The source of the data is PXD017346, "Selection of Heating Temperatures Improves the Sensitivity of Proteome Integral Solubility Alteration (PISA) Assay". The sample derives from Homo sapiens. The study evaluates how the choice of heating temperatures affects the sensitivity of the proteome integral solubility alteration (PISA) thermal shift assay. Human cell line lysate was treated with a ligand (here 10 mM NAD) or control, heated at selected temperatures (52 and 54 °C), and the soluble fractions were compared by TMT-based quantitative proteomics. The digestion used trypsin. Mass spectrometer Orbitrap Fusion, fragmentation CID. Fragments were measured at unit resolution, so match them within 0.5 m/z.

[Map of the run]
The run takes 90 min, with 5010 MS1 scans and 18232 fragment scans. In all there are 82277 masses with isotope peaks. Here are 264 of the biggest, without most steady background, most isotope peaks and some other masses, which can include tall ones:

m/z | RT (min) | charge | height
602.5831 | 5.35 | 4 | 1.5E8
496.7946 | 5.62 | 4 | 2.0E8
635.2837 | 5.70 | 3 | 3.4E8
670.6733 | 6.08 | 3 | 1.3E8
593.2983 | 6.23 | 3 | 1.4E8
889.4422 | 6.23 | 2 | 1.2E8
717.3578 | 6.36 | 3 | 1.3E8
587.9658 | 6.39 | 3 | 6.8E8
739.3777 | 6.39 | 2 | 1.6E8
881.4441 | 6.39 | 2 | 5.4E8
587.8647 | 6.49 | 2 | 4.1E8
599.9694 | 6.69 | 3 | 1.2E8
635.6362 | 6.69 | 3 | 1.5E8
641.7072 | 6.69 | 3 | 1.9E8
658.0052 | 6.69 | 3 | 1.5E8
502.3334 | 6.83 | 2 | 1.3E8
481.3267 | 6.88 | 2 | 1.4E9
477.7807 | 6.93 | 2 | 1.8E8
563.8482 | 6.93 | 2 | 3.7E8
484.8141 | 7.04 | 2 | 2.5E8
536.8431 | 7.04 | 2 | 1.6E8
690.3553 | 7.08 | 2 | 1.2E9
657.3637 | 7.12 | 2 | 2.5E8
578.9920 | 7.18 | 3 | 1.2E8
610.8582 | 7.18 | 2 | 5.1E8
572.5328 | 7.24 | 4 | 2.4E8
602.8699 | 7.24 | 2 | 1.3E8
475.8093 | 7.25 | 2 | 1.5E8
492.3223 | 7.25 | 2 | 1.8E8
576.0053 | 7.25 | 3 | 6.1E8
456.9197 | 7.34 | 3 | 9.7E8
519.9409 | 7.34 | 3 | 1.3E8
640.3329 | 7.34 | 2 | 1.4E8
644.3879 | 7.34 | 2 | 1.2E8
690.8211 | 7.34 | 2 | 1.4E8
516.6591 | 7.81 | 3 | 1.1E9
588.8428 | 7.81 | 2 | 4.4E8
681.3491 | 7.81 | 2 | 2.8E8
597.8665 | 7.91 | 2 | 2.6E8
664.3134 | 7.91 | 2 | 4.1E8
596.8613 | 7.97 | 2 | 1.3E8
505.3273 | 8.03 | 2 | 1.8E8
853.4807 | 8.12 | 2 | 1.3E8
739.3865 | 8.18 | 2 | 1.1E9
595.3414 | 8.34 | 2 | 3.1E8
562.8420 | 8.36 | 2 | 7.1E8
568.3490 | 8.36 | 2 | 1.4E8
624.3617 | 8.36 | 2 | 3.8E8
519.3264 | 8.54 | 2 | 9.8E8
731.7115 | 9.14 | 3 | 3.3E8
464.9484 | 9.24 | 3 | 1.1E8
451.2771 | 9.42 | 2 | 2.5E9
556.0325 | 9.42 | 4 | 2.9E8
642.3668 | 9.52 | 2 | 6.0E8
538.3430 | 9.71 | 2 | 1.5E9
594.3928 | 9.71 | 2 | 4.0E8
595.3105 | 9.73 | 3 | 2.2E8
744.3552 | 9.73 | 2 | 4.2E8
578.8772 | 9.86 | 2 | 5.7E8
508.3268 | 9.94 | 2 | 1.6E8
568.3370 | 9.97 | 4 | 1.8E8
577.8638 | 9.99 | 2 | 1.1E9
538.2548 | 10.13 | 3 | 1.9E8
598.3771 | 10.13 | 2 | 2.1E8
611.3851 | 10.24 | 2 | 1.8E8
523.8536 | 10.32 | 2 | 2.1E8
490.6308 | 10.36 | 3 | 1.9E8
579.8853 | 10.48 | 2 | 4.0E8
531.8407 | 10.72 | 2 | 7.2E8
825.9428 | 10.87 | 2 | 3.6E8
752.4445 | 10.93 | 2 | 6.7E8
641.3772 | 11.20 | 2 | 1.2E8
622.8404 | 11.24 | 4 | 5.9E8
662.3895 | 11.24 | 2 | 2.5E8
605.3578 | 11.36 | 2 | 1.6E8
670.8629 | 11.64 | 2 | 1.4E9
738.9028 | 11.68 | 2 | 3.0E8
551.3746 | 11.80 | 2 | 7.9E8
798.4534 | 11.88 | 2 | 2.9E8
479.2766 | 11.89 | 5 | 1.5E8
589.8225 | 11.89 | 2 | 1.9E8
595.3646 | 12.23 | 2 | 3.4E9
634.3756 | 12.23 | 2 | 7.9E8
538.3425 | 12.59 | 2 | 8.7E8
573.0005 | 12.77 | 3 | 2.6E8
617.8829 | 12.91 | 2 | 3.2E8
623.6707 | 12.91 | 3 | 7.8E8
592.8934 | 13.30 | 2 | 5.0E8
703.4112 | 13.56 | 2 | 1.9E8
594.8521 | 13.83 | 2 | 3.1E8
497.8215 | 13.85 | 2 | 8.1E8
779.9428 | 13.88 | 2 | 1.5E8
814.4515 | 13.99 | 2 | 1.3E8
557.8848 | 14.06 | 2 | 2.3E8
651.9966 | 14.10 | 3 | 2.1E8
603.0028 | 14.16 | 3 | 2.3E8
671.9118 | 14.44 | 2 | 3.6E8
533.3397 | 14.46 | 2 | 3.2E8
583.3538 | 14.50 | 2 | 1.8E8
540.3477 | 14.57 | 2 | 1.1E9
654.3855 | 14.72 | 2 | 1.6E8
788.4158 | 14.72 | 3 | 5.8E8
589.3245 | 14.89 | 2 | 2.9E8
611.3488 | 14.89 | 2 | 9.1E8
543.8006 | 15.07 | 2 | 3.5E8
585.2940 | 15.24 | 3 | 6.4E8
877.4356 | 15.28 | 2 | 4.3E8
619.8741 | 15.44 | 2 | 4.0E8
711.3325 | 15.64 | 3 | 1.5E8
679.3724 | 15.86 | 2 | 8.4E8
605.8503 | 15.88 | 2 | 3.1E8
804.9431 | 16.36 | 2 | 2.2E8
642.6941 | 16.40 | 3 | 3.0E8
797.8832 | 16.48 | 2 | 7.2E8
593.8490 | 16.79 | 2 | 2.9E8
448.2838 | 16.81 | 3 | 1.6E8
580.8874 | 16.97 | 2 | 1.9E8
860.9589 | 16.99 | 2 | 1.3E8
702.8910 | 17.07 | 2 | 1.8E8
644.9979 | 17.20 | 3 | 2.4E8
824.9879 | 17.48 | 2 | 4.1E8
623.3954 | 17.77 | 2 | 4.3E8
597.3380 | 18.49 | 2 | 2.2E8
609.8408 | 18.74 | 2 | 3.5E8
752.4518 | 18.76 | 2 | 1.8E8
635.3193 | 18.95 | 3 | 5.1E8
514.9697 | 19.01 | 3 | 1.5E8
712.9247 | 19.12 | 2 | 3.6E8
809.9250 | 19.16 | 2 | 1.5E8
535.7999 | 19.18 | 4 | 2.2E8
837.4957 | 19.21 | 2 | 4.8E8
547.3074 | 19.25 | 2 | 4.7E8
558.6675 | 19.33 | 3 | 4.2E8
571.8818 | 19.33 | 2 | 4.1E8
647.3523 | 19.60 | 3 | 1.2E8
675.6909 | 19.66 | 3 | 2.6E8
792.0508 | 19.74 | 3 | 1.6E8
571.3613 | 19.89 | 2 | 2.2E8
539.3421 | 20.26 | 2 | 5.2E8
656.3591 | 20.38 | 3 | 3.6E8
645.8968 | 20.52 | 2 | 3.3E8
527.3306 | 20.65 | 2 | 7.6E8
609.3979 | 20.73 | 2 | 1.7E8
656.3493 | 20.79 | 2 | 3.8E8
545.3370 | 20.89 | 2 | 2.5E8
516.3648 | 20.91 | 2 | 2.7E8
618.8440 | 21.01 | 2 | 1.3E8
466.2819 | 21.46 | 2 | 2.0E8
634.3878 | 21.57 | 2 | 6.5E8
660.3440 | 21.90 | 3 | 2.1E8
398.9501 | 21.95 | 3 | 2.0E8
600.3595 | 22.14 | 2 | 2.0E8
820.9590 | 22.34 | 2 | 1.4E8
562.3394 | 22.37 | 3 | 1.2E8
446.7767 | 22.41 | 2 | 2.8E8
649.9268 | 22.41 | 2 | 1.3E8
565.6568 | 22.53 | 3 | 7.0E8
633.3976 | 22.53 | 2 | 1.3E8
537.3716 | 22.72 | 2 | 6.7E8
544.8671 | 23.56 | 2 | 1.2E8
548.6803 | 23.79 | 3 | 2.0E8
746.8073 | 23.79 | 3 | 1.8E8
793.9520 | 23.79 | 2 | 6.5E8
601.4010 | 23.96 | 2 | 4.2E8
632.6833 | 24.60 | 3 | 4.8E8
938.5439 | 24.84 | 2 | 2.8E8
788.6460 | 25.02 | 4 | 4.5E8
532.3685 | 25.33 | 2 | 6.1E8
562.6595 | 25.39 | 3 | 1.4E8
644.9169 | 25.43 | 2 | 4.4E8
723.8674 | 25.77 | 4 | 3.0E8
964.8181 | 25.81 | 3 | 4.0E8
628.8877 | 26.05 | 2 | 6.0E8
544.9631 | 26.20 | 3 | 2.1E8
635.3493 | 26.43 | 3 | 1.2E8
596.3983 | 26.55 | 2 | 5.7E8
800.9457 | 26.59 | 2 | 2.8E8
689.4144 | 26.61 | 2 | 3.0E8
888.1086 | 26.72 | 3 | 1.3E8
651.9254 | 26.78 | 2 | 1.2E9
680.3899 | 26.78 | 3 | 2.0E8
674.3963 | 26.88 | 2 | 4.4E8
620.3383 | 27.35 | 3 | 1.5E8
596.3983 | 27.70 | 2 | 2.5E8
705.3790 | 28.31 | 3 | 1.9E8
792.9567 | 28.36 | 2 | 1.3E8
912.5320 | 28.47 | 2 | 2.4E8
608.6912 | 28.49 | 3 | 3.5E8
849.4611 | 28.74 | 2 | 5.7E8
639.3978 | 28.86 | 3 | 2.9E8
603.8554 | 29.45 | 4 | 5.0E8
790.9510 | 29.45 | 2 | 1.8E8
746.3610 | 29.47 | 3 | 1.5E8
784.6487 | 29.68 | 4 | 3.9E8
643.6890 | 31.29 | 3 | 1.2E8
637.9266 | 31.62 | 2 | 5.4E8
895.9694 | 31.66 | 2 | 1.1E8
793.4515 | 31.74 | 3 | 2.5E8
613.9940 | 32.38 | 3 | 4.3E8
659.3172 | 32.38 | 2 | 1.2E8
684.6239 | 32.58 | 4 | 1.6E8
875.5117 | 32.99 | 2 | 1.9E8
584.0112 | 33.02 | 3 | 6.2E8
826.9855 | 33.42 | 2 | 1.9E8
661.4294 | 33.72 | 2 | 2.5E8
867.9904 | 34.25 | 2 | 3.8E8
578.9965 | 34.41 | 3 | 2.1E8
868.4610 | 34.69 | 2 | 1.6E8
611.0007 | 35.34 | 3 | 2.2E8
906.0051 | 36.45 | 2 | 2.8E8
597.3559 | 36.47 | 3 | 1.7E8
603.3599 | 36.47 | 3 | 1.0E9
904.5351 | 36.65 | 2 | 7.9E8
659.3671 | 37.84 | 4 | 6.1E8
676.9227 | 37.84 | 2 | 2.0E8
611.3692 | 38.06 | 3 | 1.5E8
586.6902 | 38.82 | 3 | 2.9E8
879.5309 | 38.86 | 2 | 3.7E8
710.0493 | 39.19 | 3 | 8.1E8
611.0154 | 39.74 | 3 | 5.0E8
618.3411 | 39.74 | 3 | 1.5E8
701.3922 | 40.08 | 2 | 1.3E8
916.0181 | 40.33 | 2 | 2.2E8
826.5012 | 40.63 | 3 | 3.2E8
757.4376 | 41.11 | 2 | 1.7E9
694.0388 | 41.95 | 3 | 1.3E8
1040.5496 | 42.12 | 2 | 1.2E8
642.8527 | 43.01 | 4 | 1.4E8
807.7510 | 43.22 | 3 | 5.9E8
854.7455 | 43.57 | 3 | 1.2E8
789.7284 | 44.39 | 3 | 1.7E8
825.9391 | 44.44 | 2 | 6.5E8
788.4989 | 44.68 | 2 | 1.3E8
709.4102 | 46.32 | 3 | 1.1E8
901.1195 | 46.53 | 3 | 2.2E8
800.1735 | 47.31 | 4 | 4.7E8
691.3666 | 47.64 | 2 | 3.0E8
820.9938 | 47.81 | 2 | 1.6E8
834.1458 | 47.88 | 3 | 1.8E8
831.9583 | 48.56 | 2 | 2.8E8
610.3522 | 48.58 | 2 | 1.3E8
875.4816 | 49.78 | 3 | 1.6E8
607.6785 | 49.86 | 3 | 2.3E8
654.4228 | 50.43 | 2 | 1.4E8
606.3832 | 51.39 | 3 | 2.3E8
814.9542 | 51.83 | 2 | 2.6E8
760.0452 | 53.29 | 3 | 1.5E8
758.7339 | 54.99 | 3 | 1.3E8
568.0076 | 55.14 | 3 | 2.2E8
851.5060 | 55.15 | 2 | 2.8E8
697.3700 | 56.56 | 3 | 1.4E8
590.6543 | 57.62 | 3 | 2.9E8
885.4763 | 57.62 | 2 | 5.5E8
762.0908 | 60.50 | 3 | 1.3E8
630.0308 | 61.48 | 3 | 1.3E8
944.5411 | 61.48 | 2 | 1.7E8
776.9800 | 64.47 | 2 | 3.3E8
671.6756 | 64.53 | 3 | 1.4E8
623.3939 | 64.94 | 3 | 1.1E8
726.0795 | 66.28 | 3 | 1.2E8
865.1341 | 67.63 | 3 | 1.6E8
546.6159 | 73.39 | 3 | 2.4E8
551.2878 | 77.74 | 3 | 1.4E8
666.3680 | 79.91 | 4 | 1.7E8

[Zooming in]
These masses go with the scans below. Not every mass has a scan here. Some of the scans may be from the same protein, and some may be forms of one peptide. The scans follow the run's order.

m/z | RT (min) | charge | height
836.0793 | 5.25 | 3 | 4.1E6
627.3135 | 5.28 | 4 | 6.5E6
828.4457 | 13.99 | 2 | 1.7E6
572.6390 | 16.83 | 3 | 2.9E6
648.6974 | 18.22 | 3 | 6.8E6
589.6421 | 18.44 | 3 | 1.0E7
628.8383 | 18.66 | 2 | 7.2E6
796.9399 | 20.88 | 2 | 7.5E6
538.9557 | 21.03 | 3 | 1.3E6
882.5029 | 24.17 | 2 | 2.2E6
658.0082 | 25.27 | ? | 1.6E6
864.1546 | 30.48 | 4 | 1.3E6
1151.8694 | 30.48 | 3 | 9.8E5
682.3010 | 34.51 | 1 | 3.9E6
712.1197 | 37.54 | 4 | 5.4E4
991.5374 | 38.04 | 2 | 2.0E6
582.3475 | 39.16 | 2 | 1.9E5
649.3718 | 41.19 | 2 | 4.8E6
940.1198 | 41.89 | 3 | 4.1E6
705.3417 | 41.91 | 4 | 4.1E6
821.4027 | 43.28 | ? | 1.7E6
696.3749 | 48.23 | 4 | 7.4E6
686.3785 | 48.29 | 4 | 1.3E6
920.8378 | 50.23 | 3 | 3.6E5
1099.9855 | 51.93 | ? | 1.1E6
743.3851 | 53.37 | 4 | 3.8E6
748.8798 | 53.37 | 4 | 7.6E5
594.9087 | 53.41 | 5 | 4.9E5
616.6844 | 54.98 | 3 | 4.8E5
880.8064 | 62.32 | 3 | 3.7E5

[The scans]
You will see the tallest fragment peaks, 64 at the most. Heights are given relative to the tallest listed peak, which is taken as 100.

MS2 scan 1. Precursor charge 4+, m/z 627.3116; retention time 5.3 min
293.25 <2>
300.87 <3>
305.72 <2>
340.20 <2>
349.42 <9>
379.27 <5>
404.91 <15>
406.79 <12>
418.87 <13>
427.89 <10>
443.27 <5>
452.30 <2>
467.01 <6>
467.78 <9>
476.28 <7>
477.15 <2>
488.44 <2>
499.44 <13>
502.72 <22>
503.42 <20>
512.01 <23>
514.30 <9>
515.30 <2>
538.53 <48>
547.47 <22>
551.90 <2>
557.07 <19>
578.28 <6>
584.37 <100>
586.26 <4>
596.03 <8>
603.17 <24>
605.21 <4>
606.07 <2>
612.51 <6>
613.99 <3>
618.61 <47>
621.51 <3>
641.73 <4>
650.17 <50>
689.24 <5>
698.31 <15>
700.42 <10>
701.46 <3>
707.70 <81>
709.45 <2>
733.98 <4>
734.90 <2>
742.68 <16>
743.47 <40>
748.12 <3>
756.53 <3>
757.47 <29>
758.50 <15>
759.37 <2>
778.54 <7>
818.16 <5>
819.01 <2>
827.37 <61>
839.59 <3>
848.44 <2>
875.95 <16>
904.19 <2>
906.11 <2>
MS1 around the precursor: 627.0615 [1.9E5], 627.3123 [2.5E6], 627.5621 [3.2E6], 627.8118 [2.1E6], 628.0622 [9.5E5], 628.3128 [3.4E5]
Sequence: (+229.16)-AAAAADGPPAADGEDGQDPHSK(+229.16)
Match confidence: 0.99
Assignments: {"584.37": "y15^3", "707.70": "y11^2", "827.37": "y14^2", "650.17": "y10^2", "538.53": "b11-H2O^2", "757.47": "b7", "603.17": "y16^3", "512.01": "b10^2", "547.47": "b11^2", "557.07": "y8^2", "742.68": "y12^2", "698.31": "b14^2 or y11-H2O^2", "758.50": "b7 M+1", "499.44": "y7^2", "406.79": "y5^2", "700.42": "b6", "514.30": "b4", "349.42": "y4^2", "778.54": "y13^2", "443.27": "b3", "701.46": "b6 M+1", "904.19": "y16^2", "515.30": "b4 M+1"}

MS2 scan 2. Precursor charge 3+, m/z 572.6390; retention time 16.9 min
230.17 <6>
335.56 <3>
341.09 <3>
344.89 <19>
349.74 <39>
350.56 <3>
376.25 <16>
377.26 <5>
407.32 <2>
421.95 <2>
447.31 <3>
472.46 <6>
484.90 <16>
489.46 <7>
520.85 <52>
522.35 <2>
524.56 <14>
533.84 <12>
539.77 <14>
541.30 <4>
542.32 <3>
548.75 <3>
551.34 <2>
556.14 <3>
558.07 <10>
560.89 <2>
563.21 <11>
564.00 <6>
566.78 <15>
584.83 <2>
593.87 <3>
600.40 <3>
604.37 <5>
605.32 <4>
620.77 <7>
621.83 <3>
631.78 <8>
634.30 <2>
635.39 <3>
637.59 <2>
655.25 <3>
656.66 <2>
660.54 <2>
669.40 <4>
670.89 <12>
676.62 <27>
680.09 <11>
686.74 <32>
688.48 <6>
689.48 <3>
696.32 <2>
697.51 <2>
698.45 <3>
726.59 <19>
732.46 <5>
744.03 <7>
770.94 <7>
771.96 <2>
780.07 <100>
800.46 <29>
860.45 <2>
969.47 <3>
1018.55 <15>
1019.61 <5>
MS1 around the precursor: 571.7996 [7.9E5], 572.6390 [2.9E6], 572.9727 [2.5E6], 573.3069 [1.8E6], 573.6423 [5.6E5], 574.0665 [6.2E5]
Sequence: unidentified

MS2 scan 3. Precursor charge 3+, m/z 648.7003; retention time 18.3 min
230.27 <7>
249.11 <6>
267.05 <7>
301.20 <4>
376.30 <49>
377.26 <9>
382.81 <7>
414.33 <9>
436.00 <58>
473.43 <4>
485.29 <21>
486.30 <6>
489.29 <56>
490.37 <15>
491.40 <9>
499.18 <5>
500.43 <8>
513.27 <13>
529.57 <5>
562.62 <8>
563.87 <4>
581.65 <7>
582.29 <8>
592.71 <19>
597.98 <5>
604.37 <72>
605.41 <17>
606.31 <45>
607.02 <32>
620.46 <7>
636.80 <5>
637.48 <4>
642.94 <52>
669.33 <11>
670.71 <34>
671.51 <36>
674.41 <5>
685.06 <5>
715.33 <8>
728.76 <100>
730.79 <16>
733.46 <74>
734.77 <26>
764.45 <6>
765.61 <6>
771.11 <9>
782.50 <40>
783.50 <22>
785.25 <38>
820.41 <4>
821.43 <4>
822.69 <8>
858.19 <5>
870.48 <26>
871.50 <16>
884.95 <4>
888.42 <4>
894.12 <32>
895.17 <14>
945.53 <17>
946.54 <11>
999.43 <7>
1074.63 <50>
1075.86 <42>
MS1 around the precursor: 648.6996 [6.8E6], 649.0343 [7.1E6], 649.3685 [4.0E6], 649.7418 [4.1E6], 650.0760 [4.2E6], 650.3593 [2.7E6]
Sequence: (+229.16)-ALAPSIYEHEDIK(+229.16)
Match confidence: 0.99
Assignments: {"728.76": "b11^2", "733.46": "y4", "604.37": "y3", "436.00": "y5^2", "489.29": "y2", "642.94": "p-H2O^3", "1074.63": "b8", "376.30": "y1", "606.31": "b9^2", "782.50": "b6", "785.25": "b12^2", "670.71": "b10^2", "870.48": "y5", "783.50": "b6 M+1", "485.29": "b3", "605.41": "y3 M+1", "945.53": "b7", "730.79": "y10^2", "871.50": "y5 M+1", "490.37": "y2 M+1", "946.54": "b7 M+1", "669.33": "b5", "377.26": "y1 M+1", "414.33": "b2", "582.29": "b4 or y7^2", "822.69": "y12^2", "715.33": "y4-H2O", "500.43": "y6^2", "999.43": "y6", "764.45": "b6-H2O", "486.30": "b3 M+1", "301.20": "b1", "473.43": "b7^2"}

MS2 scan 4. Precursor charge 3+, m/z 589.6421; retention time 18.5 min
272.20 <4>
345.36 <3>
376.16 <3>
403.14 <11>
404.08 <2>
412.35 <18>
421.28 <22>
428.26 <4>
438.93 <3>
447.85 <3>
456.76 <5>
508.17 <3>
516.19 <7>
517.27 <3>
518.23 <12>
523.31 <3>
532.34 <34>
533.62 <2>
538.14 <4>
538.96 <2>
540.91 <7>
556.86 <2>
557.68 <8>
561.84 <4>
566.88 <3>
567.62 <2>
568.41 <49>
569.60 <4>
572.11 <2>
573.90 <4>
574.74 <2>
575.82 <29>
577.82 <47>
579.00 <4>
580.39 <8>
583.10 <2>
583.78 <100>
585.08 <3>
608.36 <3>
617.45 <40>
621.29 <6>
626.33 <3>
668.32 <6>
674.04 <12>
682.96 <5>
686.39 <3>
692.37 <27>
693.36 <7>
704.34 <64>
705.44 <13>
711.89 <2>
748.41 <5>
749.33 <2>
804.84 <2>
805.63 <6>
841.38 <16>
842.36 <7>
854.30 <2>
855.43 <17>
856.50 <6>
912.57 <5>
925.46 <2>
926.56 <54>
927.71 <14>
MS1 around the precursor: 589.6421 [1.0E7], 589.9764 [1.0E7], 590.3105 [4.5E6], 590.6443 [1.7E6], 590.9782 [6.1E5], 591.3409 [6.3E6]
Sequence: (+229.16)-DYIAYAHSTIMPR
Match confidence: 0.99
Assignments: {"583.78": "p-H2O^3", "704.34": "y6", "926.56": "b6", "617.45": "y5 or b9-H2O^2", "532.34": "b7^2", "575.82": "b8^2", "692.37": "b4", "421.28": "y7^2", "412.35": "y7-H2O^2", "855.43": "b5", "841.38": "y7", "927.71": "b6 M+1", "705.44": "y6 M+1", "674.04": "b10-H2O^2", "403.14": "y3", "516.19": "y4", "693.36": "b4 M+1", "842.36": "y7 M+1", "621.29": "b3", "856.50": "b5 M+1", "748.41": "b11^2", "456.76": "y8^2", "682.96": "b10^2", "272.20": "y2", "573.90": "y10^2", "508.17": "b2", "517.27": "y4 M+1", "626.33": "b9^2", "404.08": "y3 M+1", "711.89": "y12^2"}

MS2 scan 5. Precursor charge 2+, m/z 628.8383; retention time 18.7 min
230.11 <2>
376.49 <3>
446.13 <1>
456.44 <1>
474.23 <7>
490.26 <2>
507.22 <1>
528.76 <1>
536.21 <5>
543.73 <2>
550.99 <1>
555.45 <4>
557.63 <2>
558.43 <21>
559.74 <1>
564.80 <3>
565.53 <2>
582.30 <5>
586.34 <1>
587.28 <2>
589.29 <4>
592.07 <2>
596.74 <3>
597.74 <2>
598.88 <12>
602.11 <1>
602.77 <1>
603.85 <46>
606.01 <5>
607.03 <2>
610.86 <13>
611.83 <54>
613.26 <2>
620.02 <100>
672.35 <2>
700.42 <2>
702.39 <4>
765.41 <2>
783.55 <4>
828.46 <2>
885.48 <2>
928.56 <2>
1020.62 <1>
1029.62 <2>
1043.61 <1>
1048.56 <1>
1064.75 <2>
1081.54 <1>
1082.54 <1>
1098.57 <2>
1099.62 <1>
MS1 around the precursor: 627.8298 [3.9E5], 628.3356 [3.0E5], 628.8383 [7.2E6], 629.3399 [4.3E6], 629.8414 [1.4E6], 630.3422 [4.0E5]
Sequence: not identified

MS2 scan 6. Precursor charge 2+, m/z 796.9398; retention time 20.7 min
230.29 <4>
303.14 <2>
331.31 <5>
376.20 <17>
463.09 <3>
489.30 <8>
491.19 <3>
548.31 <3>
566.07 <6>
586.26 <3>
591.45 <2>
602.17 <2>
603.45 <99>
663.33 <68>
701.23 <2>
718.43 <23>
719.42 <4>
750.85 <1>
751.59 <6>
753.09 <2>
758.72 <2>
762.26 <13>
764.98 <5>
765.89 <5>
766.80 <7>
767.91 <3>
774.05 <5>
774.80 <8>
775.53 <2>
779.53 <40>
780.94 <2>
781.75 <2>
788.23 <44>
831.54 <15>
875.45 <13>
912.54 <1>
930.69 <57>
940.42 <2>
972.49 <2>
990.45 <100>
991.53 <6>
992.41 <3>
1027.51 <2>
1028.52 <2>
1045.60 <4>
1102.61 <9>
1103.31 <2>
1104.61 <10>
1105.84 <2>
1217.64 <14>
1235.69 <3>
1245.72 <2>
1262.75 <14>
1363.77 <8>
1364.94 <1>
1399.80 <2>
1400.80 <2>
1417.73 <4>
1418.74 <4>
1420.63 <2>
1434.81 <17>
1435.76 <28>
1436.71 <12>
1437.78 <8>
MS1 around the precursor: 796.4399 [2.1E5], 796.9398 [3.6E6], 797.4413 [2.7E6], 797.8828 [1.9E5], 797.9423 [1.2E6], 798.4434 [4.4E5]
Sequence: (+229.16)-TC(+57.02)GDVLDNLK(+229.16)
Match confidence: 0.99
Assignments: {"990.45": "b7", "603.45": "y3", "663.33": "b4", "930.69": "y6", "788.23": "p-H2O^2", "718.43": "y4", "376.20": "y1", "831.54": "y5", "1217.64": "b9", "1262.75": "y9", "762.26": "b5", "875.45": "b6", "1104.61": "b8", "1102.61": "y8", "489.30": "y2", "991.53": "b7 M+1", "331.31": "b1", "1045.60": "y7", "719.42": "y4 M+1", "491.19": "b2", "548.31": "b3", "1028.52": "y7-NH3", "972.49": "b7-H2O", "912.54": "y6-H2O"}

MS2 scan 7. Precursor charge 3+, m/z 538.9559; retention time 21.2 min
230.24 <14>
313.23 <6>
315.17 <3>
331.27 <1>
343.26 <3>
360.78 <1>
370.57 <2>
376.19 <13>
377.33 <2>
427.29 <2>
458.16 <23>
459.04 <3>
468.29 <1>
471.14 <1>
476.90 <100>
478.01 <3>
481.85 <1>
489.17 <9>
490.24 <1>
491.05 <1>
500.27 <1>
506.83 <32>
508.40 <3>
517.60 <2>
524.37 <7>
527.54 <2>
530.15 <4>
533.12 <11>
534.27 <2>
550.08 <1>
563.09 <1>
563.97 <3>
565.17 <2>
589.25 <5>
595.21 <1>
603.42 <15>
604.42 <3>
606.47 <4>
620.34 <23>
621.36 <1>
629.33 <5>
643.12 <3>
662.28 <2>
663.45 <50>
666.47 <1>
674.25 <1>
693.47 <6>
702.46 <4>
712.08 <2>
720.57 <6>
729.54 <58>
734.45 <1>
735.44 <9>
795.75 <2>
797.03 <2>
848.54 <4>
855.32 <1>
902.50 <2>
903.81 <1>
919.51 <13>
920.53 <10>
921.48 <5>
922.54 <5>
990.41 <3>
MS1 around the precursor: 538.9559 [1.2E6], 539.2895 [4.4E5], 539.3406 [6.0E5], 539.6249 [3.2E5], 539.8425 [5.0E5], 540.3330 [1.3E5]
Against scan 6, the neutral mass is about 21.98 Da heavier. The peaks in common include scan 6's b4, y1, y2 and y3.
Sequence: (+229.16)-TC(+57.02)GDVLDNLK(+229.16) with a sodium ion in place of a proton (+21.982 Da); the site is not settled
Match confidence: 0.90
Assignments: {"476.90": "y6^2", "663.45": "b4", "506.83": "b7^2", "620.34": "b9^2", "603.42": "y3", "376.19": "y1", "533.12": "p-H2O^3", "489.17": "y2", "530.15": "b3-H2O", "643.12": "y9^2", "604.42": "y3 M+1", "563.97": "b8^2", "377.33": "y1 M+1", "490.24": "y2 M+1"}

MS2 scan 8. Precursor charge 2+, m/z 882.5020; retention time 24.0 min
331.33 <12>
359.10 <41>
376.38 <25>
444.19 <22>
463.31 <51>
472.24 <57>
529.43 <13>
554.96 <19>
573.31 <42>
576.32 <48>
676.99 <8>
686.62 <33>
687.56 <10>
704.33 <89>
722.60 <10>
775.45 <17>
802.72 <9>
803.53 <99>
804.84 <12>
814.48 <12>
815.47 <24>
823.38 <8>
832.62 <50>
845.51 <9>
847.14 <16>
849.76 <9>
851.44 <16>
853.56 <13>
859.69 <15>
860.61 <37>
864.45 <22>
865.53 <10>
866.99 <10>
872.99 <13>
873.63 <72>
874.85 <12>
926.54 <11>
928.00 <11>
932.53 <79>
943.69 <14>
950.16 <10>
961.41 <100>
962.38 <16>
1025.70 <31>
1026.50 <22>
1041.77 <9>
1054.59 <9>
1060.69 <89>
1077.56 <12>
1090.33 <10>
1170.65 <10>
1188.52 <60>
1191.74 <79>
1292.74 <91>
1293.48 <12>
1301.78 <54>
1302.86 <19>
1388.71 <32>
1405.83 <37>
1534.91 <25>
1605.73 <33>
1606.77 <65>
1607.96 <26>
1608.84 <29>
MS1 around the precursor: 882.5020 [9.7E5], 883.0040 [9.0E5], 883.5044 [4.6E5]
Sequence: (+229.16)-EITMVEQQISK(+229.16)
Match confidence: 0.99
Assignments: {"961.41": "y6", "803.53": "b5", "1292.74": "y9", "704.33": "b4 or y4", "1060.69": "y7", "932.53": "b6", "1191.74": "y8", "873.63": "p-H2O^2", "1188.52": "b8", "472.24": "b2", "1301.78": "b9", "463.31": "y2", "832.62": "y5", "576.32": "y3", "573.31": "b3", "359.10": "b1", "1405.83": "y10", "1388.71": "b10", "376.38": "y1", "815.47": "y5-NH3", "444.19": "a2", "1302.86": "b9 M+1", "775.45": "a5", "962.38": "y6 M+1", "331.33": "a1", "814.48": "y5-H2O", "1170.65": "b8-H2O"}

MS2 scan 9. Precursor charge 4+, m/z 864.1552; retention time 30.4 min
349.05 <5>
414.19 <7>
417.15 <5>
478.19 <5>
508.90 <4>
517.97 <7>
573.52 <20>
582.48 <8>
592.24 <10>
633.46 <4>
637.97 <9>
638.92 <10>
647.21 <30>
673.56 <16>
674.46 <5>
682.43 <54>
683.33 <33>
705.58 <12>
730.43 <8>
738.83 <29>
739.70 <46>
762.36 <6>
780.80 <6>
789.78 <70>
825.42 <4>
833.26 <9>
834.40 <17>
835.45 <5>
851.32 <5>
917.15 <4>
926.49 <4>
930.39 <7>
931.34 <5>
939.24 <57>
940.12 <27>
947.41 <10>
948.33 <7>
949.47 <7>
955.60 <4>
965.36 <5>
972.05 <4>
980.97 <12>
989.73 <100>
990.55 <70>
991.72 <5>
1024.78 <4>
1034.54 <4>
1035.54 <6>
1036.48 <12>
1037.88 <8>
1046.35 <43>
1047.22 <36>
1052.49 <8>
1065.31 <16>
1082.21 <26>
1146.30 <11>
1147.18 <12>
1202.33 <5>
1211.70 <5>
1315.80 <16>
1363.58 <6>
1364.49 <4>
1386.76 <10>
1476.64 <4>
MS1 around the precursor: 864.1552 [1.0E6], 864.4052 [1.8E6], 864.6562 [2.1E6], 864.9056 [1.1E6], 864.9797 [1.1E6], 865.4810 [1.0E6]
Sequence: (+229.16)-SMANEANSEEAITPQQSAELASMELNESSR
Match confidence: 0.99
Assignments: {"989.73": "y18^2", "939.24": "y17^2", "682.43": "b11^2", "1046.35": "y19^2", "738.83": "b12^2", "834.40": "y7", "705.58": "y6", "1146.30": "y21^2", "592.24": "y5", "947.41": "b7", "833.26": "b6", "582.48": "b9^2", "1052.49": "y9", "1035.54": "y9-NH3", "762.36": "b5", "1363.58": "b11", "349.05": "y3", "835.45": "y7 M+1", "965.36": "y8", "478.19": "y4", "1364.49": "b11 M+1", "1476.64": "b12", "633.46": "b4"}

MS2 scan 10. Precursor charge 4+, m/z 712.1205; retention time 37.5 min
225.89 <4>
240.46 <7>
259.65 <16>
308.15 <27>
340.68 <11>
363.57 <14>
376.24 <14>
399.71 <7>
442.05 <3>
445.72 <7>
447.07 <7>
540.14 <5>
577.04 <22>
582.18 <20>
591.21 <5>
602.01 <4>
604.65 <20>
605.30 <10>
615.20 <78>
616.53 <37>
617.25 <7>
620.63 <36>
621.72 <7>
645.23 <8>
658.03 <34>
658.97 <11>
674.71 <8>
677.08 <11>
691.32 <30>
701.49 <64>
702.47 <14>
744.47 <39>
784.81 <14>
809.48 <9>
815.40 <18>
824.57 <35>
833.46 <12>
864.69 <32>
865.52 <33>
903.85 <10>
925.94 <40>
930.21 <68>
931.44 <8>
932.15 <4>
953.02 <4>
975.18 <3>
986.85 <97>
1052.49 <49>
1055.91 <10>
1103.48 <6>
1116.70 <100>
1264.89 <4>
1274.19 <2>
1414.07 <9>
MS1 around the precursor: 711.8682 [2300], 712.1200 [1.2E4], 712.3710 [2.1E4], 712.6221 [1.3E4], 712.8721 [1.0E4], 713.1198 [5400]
Sequence: (+229.16)-QYVGAAHGM(+15.99)AGIYYMLMQPAAK(+229.16)
Match confidence: 0.98
Assignments: {"986.85": "b16^2", "615.20": "y4", "930.21": "b15^2", "701.49": "b12^2", "1052.49": "b17^2", "616.53": "b10^2", "864.69": "b14^2", "308.15": "y4^2", "259.65": "y3^2", "376.24": "y1", "645.23": "b11^2", "447.07": "y2"}

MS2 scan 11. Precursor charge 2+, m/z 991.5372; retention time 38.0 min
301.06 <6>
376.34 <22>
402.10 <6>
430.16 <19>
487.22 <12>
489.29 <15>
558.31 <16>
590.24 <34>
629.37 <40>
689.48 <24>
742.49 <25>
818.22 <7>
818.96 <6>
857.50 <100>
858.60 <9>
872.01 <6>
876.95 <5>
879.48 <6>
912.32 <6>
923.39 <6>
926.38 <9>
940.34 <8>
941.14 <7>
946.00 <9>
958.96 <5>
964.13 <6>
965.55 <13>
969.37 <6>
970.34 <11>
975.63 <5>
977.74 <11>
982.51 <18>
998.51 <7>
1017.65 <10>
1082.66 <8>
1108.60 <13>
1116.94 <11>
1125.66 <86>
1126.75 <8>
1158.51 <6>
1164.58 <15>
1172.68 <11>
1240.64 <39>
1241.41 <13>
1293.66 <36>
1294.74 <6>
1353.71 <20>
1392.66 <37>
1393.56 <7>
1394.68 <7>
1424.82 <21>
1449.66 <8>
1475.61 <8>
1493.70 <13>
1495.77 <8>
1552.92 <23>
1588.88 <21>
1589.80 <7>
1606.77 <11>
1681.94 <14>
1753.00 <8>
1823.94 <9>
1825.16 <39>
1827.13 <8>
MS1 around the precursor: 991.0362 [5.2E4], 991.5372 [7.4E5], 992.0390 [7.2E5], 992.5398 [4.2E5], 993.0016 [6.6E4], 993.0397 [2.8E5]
Sequence: (+229.16)-AEGAALDC(+57.02)FEVTLK(+229.16)
Match confidence: 0.99
Assignments: {"857.50": "b7", "1125.66": "y7", "629.37": "b5", "1240.64": "y8", "1392.66": "b11", "1293.66": "b10", "590.24": "y3", "742.49": "b6", "689.48": "y4", "1552.92": "y12", "376.34": "y1", "1588.88": "b13-H2O", "1424.82": "y10", "1353.71": "y9", "430.16": "b2", "982.51": "p-H2O^2", "558.31": "b4", "489.29": "y2", "1164.58": "b9", "1681.94": "y13", "1493.70": "b12", "1108.60": "y7-NH3", "965.55": "y6", "487.22": "b3", "1606.77": "b13", "858.60": "b7 M+1", "1495.77": "y11", "1126.75": "y7 M+1", "1475.61": "b12-H2O", "1393.56": "b11 M+1", "1294.74": "b10 M+1"}

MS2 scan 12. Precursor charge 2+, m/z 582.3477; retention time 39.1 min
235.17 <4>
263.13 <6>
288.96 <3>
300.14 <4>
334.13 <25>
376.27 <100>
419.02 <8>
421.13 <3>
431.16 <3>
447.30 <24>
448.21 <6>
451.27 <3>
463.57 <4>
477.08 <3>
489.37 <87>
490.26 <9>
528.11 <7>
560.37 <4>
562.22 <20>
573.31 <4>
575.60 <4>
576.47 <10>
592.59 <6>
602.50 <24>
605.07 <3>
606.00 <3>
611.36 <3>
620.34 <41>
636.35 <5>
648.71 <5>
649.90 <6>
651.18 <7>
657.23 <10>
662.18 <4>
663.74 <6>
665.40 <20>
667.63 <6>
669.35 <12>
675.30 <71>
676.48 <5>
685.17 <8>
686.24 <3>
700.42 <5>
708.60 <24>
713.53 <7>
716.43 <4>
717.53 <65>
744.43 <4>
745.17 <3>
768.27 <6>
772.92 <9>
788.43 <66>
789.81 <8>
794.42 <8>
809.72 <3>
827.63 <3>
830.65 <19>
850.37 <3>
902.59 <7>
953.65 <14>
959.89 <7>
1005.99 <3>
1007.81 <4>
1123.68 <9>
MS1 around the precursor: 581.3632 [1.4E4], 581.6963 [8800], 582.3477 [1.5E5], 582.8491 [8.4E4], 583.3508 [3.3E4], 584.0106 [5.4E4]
Sequence: DFAIDIIK(+229.16)
Match confidence: 0.99
Assignments: {"376.27": "y1", "489.37": "y2", "675.30": "b6", "788.43": "b7", "717.53": "y4", "334.13": "b3", "602.50": "y3", "447.30": "b4", "562.22": "b5", "830.65": "y5", "657.23": "b6-H2O", "490.26": "y2 M+1", "263.13": "b2", "448.21": "b4 M+1", "676.48": "b6 M+1", "700.42": "y4-NH3", "235.17": "a2", "573.31": "p-H2O^2", "451.27": "y6^2"}

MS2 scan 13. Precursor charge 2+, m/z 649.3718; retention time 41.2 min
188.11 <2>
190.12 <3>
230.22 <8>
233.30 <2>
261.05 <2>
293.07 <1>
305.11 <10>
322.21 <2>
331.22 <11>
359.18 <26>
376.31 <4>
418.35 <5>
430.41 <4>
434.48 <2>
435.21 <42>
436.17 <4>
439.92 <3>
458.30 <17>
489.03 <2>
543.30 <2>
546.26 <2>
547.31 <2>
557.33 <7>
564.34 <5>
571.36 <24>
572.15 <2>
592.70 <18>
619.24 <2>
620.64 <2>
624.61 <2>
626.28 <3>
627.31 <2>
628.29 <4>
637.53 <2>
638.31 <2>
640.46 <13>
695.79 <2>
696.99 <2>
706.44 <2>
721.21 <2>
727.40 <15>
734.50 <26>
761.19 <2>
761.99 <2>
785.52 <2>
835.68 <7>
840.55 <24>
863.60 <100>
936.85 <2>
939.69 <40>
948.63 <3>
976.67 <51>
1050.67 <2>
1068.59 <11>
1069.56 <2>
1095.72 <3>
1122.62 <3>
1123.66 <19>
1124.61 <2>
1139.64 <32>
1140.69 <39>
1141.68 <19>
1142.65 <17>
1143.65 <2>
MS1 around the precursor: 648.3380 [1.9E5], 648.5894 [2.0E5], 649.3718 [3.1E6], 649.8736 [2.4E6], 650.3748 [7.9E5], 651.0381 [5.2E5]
Sequence: (+229.16)-EVLYEIFR
Match confidence: 0.99
Assignments: {"863.60": "b5", "976.67": "b6", "435.21": "y3", "939.69": "y7", "359.18": "b1", "734.50": "b4", "840.55": "y6", "571.36": "b3", "1123.66": "b7", "458.30": "b2", "727.40": "y5", "640.46": "p-H2O^2", "331.22": "a1", "305.11": "y2-NH3", "564.34": "y4", "418.35": "y3-NH3", "430.41": "a2", "436.17": "y3 M+1", "948.63": "a6", "1095.72": "a7", "706.44": "a4", "322.21": "y2", "1124.61": "b7 M+1"}

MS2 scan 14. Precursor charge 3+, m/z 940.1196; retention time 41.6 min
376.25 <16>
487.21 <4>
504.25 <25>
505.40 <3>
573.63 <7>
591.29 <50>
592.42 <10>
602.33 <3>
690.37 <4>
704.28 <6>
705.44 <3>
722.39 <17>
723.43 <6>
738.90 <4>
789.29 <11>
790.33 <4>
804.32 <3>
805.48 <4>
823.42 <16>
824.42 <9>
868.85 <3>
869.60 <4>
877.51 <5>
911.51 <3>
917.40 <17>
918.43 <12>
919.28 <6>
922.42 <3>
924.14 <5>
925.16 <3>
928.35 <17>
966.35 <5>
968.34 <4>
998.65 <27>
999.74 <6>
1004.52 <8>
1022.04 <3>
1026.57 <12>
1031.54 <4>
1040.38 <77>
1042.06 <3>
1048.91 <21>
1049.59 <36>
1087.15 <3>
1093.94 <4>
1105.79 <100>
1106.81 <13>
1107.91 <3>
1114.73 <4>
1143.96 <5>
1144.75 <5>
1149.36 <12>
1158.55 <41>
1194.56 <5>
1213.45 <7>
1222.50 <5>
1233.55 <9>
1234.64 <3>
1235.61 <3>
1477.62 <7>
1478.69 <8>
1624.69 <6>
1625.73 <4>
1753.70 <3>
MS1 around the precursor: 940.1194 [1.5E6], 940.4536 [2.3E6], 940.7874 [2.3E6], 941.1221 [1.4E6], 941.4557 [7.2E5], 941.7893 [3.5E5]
Sequence: (+229.16)-WC(+57.02)NVQSTQDEFEELTMSQK(+229.16)
Match confidence: 0.99
Assignments: {"1105.79": "b16-H2O^2", "1040.38": "b15-H2O^2 or b15-NH3^2", "591.29": "y3", "998.65": "b14^2", "504.25": "y2", "1048.91": "b15^2", "722.39": "y4", "917.40": "b5", "376.25": "y1", "823.42": "y5", "1149.36": "b17-H2O^2 or b17-NH3^2", "918.43": "b5 M+1", "789.29": "b4", "592.42": "y3 M+1", "824.42": "y5 M+1", "1233.55": "b8", "1004.52": "b6", "1478.69": "b10 M+1", "1477.62": "b10", "723.43": "y4 M+1", "704.28": "y4-H2O", "1624.69": "b11", "877.51": "b12^2", "1194.56": "y8", "1625.73": "b11 M+1", "790.33": "b4 M+1", "487.21": "y2-NH3", "805.48": "y5-H2O", "690.37": "b3", "1234.64": "b8 M+1", "1753.70": "b12", "505.40": "y2 M+1"}

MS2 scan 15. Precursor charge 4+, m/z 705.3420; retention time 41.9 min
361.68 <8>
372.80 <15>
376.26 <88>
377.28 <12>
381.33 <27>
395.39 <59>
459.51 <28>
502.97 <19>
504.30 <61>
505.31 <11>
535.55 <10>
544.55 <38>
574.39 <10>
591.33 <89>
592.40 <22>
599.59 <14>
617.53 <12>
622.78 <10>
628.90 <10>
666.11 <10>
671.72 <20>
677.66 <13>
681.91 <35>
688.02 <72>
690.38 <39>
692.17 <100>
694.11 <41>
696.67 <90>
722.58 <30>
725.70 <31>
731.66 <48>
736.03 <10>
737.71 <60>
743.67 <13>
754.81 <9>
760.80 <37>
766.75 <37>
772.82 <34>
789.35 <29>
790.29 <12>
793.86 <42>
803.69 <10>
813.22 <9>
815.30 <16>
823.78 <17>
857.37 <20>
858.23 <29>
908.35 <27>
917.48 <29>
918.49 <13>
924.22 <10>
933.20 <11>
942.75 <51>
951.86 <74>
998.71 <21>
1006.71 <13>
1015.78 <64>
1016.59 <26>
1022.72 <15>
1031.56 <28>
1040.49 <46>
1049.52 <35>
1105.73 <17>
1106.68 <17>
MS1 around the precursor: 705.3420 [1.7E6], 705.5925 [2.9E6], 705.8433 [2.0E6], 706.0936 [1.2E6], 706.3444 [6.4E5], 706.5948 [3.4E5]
The same neutral mass as scan 14, at another charge and at about the same time. Recurring here: that scan's b3, b4, b5, b14^2, y1, y2, y3 and y4.
Sequence: (+229.16)-WC(+57.02)NVQSTQDEFEELTMSQK(+229.16)
Match confidence: 0.99
Assignments: {"591.33": "y3", "376.26": "y1", "951.86": "y14^2", "1015.78": "y15^2", "504.30": "y2", "793.86": "y11^2", "690.38": "b3", "722.58": "y4", "789.35": "b4", "917.48": "b5", "592.40": "y3 M+1", "998.71": "b14^2", "857.37": "y12^2", "790.29": "b4 M+1", "377.28": "y1 M+1", "505.31": "y2 M+1", "736.03": "y10^2", "361.68": "y4^2"}

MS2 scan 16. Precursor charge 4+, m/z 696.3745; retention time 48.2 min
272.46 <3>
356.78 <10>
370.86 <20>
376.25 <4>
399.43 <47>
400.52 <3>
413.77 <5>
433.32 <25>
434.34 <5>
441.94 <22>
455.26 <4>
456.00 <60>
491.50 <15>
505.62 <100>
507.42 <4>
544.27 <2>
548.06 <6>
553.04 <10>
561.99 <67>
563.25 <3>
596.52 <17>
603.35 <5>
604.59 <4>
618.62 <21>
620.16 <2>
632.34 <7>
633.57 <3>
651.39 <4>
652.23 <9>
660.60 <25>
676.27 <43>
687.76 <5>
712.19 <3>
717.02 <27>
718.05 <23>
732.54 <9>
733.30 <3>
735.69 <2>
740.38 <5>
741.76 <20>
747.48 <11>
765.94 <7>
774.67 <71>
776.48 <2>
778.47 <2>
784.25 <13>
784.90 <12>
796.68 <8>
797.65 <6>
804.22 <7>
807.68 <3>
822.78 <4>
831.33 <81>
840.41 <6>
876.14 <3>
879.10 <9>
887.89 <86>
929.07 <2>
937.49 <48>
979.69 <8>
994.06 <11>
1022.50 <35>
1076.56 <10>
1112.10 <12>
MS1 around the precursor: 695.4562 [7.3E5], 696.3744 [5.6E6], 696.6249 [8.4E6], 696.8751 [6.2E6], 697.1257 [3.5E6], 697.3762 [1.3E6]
Sequence: (+229.16)-IYPHGLVLLDLQSYDGDAQGK(+229.16) plus a sodium ion in place of a proton (+21.982 Da), site not determined
Match confidence: 0.90
Assignments: {"505.62": "b7^2", "887.89": "y14^2", "831.33": "y13^2 or b13-H2O^2", "774.67": "y12^2", "561.99": "b8^2", "456.00": "b6^2", "399.43": "b5^2", "676.27": "b10^2", "1022.50": "y17^2", "717.02": "y11^2", "433.32": "y2", "660.60": "y10^2", "618.62": "b9^2", "370.86": "b4^2", "596.52": "y9^2", "747.48": "y5", "553.04": "y8^2 or b8-H2O^2", "732.54": "b11^2", "796.68": "b12^2", "632.34": "y4", "603.35": "b3", "740.38": "b4", "434.34": "y2 M+1", "376.25": "y1"}

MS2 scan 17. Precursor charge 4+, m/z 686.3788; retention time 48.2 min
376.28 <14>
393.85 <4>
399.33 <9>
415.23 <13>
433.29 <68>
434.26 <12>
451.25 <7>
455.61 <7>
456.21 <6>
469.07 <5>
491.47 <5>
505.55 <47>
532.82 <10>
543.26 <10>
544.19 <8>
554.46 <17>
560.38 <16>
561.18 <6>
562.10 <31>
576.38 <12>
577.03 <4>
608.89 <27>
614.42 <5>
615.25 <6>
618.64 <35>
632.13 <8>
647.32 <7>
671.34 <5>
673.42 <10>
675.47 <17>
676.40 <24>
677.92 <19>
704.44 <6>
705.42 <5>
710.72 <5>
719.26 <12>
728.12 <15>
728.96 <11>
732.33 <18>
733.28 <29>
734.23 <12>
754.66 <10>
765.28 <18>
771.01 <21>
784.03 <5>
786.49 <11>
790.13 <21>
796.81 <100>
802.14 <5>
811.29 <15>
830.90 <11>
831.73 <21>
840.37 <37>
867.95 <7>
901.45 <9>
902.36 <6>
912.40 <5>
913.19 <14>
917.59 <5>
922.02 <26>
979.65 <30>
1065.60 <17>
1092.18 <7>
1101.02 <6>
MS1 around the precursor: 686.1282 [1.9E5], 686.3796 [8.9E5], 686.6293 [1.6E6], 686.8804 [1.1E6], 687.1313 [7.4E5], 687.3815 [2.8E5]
Sequence: unknown

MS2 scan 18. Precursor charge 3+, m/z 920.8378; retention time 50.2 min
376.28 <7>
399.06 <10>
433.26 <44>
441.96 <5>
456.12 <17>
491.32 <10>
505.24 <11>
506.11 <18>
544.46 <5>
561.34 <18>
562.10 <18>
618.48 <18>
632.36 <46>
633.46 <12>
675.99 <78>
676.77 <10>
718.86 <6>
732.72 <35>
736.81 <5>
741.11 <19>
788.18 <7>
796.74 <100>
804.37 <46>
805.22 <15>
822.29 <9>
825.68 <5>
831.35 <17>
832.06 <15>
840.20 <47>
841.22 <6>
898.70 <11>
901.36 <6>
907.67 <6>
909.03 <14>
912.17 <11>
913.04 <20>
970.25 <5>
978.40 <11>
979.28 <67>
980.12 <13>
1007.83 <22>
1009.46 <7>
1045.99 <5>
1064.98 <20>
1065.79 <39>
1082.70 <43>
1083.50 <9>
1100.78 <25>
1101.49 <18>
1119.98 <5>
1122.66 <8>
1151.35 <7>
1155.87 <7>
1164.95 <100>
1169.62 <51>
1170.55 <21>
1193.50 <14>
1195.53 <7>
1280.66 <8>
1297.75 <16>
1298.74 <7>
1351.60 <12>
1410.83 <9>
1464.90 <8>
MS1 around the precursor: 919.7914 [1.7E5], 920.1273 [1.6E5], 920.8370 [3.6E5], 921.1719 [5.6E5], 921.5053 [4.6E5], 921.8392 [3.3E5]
Compared with scan 16, this peptide measures about 21.98 Da lighter. Shared peaks include scan 16's b7^2, b9^2, b10^2, b11^2, b12^2, y1, y2 and y4.
Sequence: (+229.16)-IYPHGLVLLDLQSYDGDAQGK(+229.16)
Match confidence: 0.99
Assignments: {"796.74": "b12^2", "1164.95": "b19^2", "675.99": "b10^2", "979.28": "b15^2", "1169.62": "y9", "840.20": "b13^2", "804.37": "y6", "632.36": "y4", "433.26": "y2", "1082.70": "y8", "732.72": "b11^2", "1100.78": "b18^2", "1007.83": "b16^2", "1170.55": "y9 M+1", "1064.98": "b17^2", "561.34": "y3", "618.48": "b9^2", "805.22": "y6 M+1", "1193.50": "b20^2", "633.46": "y4 M+1", "505.24": "b7^2", "1083.50": "y8 M+1", "1122.66": "b8", "1009.46": "b7", "376.28": "y1", "901.36": "y7-H2O", "970.25": "b15-H2O^2"}

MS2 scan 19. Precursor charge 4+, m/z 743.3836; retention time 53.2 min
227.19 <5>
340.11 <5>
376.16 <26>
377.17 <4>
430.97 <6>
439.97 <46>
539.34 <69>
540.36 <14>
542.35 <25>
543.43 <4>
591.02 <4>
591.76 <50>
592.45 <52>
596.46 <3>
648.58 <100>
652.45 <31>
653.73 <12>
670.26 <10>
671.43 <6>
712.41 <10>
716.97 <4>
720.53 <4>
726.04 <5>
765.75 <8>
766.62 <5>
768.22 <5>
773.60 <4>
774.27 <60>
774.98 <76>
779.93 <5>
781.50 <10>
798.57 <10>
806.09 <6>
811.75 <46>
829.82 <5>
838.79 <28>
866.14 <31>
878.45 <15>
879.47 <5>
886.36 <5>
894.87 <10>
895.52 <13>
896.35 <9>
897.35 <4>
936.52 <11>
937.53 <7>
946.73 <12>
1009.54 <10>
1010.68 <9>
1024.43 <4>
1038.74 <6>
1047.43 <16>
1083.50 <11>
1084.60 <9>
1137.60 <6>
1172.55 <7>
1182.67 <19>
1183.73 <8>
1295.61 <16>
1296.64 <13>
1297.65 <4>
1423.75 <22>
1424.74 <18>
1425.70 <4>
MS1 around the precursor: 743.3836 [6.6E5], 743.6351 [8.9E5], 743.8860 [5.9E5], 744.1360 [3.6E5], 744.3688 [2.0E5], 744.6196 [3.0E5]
Sequence: (+229.16)-DLDFSEFVIQPQNESNPELYK(+229.16)
Match confidence: 0.99
Assignments: {"648.58": "b9^2", "539.34": "y2", "774.27": "y11^2", "591.76": "b8^2", "439.97": "y5^2", "652.45": "y3", "838.79": "y12^2", "376.16": "y1", "542.35": "b7^2", "1423.75": "b10", "1182.67": "b8", "1424.74": "b10 M+1", "1047.43": "b16^2", "1295.61": "b9", "878.45": "y5", "540.36": "y2 M+1", "1296.64": "b9 M+1", "946.73": "b14^2", "936.52": "b6", "1083.50": "b7", "781.50": "y4", "894.87": "y13^2", "712.41": "b10^2", "1084.60": "b7 M+1", "765.75": "y11-H2O^2 or y11-NH3^2", "1183.73": "b8 M+1", "726.04": "y10^2", "879.47": "y5 M+1", "720.53": "b4", "716.97": "y10-H2O^2", "377.17": "y1 M+1"}

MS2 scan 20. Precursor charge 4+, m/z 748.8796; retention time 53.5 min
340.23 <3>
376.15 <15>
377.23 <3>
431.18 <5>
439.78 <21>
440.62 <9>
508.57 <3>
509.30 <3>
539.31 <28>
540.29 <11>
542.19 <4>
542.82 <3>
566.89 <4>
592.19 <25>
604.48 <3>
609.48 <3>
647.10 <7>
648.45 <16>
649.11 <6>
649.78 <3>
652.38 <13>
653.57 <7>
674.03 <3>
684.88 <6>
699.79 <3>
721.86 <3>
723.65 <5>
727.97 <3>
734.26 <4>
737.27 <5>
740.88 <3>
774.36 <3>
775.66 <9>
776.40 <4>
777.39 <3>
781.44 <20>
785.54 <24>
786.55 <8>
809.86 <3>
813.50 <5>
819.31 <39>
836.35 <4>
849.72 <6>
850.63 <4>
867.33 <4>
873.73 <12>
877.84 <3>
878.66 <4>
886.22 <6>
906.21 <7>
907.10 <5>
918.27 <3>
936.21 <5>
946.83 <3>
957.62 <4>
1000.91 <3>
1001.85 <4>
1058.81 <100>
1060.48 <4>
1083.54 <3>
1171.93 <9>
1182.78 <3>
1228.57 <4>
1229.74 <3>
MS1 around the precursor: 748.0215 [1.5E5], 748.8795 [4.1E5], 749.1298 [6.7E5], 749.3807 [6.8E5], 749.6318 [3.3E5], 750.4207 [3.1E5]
Against scan 19, the neutral mass is about 21.98 Da heavier. The peaks in common include scan 19's b7, b9^2, y1, y2, y3, y4 and y5^2. Shifted by that mass, divided by the ion's charge: that scan's y11^2 to 785.54.
Sequence: (+229.16)-DLDFSEFVIQPQNESNPELYK(+229.16) plus a sodium ion in place of a proton (+21.982 Da), site not determined
Match confidence: 0.90
Assignments: {"539.31": "y2", "785.54": "y11^2", "439.78": "y5^2", "781.44": "y4", "648.45": "b9^2", "376.15": "y1", "652.38": "y3", "540.29": "y2 M+1", "653.57": "y3 M+1", "377.23": "y1 M+1", "1083.54": "b7"}

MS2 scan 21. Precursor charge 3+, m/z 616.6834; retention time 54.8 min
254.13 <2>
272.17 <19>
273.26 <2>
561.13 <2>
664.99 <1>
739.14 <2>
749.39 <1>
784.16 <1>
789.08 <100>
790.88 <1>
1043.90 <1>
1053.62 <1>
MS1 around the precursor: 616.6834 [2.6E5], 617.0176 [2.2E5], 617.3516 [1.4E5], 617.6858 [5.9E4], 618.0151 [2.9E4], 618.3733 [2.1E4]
Sequence: (+229.16)-RVLEVFFIPMDPR
Match confidence: 0.60
Other contenders: anything else - 0.40
Assignments: {"789.08": "b11^2", "272.17": "y2"}

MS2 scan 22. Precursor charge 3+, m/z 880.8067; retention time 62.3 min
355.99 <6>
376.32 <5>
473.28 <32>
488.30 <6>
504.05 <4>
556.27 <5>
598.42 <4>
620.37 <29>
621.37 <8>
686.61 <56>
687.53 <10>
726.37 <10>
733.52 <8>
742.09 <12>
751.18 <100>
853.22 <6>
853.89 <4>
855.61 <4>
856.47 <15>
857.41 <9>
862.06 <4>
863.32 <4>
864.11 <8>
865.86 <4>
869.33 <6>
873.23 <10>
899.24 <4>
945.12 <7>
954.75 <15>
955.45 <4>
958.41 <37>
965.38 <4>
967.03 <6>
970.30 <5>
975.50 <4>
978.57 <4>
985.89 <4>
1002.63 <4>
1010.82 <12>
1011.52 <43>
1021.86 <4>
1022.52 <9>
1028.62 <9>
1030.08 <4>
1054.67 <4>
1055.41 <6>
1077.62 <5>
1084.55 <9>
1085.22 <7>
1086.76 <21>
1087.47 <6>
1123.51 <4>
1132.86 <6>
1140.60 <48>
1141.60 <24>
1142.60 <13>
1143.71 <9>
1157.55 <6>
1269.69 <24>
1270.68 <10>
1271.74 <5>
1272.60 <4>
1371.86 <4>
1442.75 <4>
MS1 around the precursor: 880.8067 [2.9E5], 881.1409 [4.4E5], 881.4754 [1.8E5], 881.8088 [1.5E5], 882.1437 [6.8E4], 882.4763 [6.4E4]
Sequence: NQLIEQFPGIEPWLNQIM(+15.99)PK(+229.16)
Match confidence: 0.99
Assignments: {"751.18": "y10^2", "686.61": "y9^2", "1140.60": "b10", "1011.52": "b17^2", "958.41": "y14^2", "473.28": "y2", "620.37": "y3", "1269.69": "b11", "1141.60": "b10 M+1", "1086.76": "y16^2", "856.47": "b7-NH3", "954.75": "b16^2", "742.09": "y10-H2O^2", "1270.68": "b11 M+1", "726.37": "b6", "857.41": "b7-NH3 M+1", "1084.55": "b18^2", "1022.52": "y15^2", "733.52": "y4", "621.37": "y3 M+1", "488.30": "y6^2", "376.32": "y1", "1077.62": "y16-H2O^2", "598.42": "b5", "975.50": "y6", "1371.86": "y9"}

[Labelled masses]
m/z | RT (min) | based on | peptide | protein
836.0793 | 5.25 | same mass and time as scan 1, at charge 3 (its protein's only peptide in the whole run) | (+229.16)-AAAAADGPPAADGEDGQDPHSK(+229.16) | TXNDC5 (rests on one peptide)
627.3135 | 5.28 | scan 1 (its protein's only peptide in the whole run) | (+229.16)-AAAAADGPPAADGEDGQDPHSK(+229.16) | TXNDC5 (rests on one peptide)
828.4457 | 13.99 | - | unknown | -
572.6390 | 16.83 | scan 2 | unknown | -
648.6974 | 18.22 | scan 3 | (+229.16)-ALAPSIYEHEDIK(+229.16) | MCM4
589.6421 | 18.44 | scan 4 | (+229.16)-DYIAYAHSTIMPR | MCM4
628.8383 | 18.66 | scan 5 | unknown | -
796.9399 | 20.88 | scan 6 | (+229.16)-TC(+57.02)GDVLDNLK(+229.16) | SMS
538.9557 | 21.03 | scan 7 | (+229.16)-TC(+57.02)GDVLDNLK(+229.16) + a sodium ion in place of a proton (+21.982 Da) (site open) | SMS
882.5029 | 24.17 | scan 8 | (+229.16)-EITMVEQQISK(+229.16) | NCOR2
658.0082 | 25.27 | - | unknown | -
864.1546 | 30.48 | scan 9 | (+229.16)-SMANEANSEEAITPQQSAELASMELNESSR | NCOR2
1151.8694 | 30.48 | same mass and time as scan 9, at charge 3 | (+229.16)-SMANEANSEEAITPQQSAELASMELNESSR | NCOR2
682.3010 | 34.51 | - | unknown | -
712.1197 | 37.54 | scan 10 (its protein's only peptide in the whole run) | (+229.16)-QYVGAAHGM(+15.99)AGIYYMLMQPAAK(+229.16) | LANCL2 (rests on one peptide)
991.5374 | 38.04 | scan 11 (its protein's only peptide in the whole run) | (+229.16)-AEGAALDC(+57.02)FEVTLK(+229.16) | SPINDOC (rests on one peptide)
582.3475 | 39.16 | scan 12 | DFAIDIIK(+229.16) | PPA1
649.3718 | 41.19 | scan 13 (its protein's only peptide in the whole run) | (+229.16)-EVLYEIFR | MBIP (rests on one peptide)
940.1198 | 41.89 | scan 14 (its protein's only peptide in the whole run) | (+229.16)-WC(+57.02)NVQSTQDEFEELTMSQK(+229.16) | DCK (rests on one peptide)
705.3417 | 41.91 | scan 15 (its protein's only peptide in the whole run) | (+229.16)-WC(+57.02)NVQSTQDEFEELTMSQK(+229.16) | DCK (rests on one peptide)
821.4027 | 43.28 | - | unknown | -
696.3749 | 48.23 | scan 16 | (+229.16)-IYPHGLVLLDLQSYDGDAQGK(+229.16), carrying a sodium ion in place of a proton (+21.982 Da) at an undetermined site | SMS
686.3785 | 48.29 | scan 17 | unknown | -
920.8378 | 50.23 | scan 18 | (+229.16)-IYPHGLVLLDLQSYDGDAQGK(+229.16) | SMS
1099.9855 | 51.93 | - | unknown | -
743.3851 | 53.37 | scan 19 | (+229.16)-DLDFSEFVIQPQNESNPELYK(+229.16) | USP11
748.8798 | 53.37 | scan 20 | (+229.16)-DLDFSEFVIQPQNESNPELYK(+229.16) plus a sodium ion in place of a proton (+21.982 Da), site not determined | USP11
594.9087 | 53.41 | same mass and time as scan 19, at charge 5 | (+229.16)-DLDFSEFVIQPQNESNPELYK(+229.16) | USP11
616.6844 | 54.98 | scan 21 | (+229.16)-RVLEVFFIPMDPR (uncertain) | USP11, if the peptide is right
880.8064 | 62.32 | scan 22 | NQLIEQFPGIEPWLNQIM(+15.99)PK(+229.16) | MCTS1

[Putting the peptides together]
- Scans 3 and 4: 2 peptides of DNA replication licensing factor MCM4 (MCM4, P33991). These scans cover residues 465-477 and 689-701 of its 863 residues.
- Scans 6, 7, 16 and 18: 2 peptides of Spermine synthase (SMS, P52788). These scans cover residues 63-83 and 236-245 of its 366 residues.
- Scans 8 and 9: 2 peptides of Nuclear receptor corepressor 2 (NCOR2, Q9Y618). These scans cover residues 182-192 and 585-614 of its 2514 residues.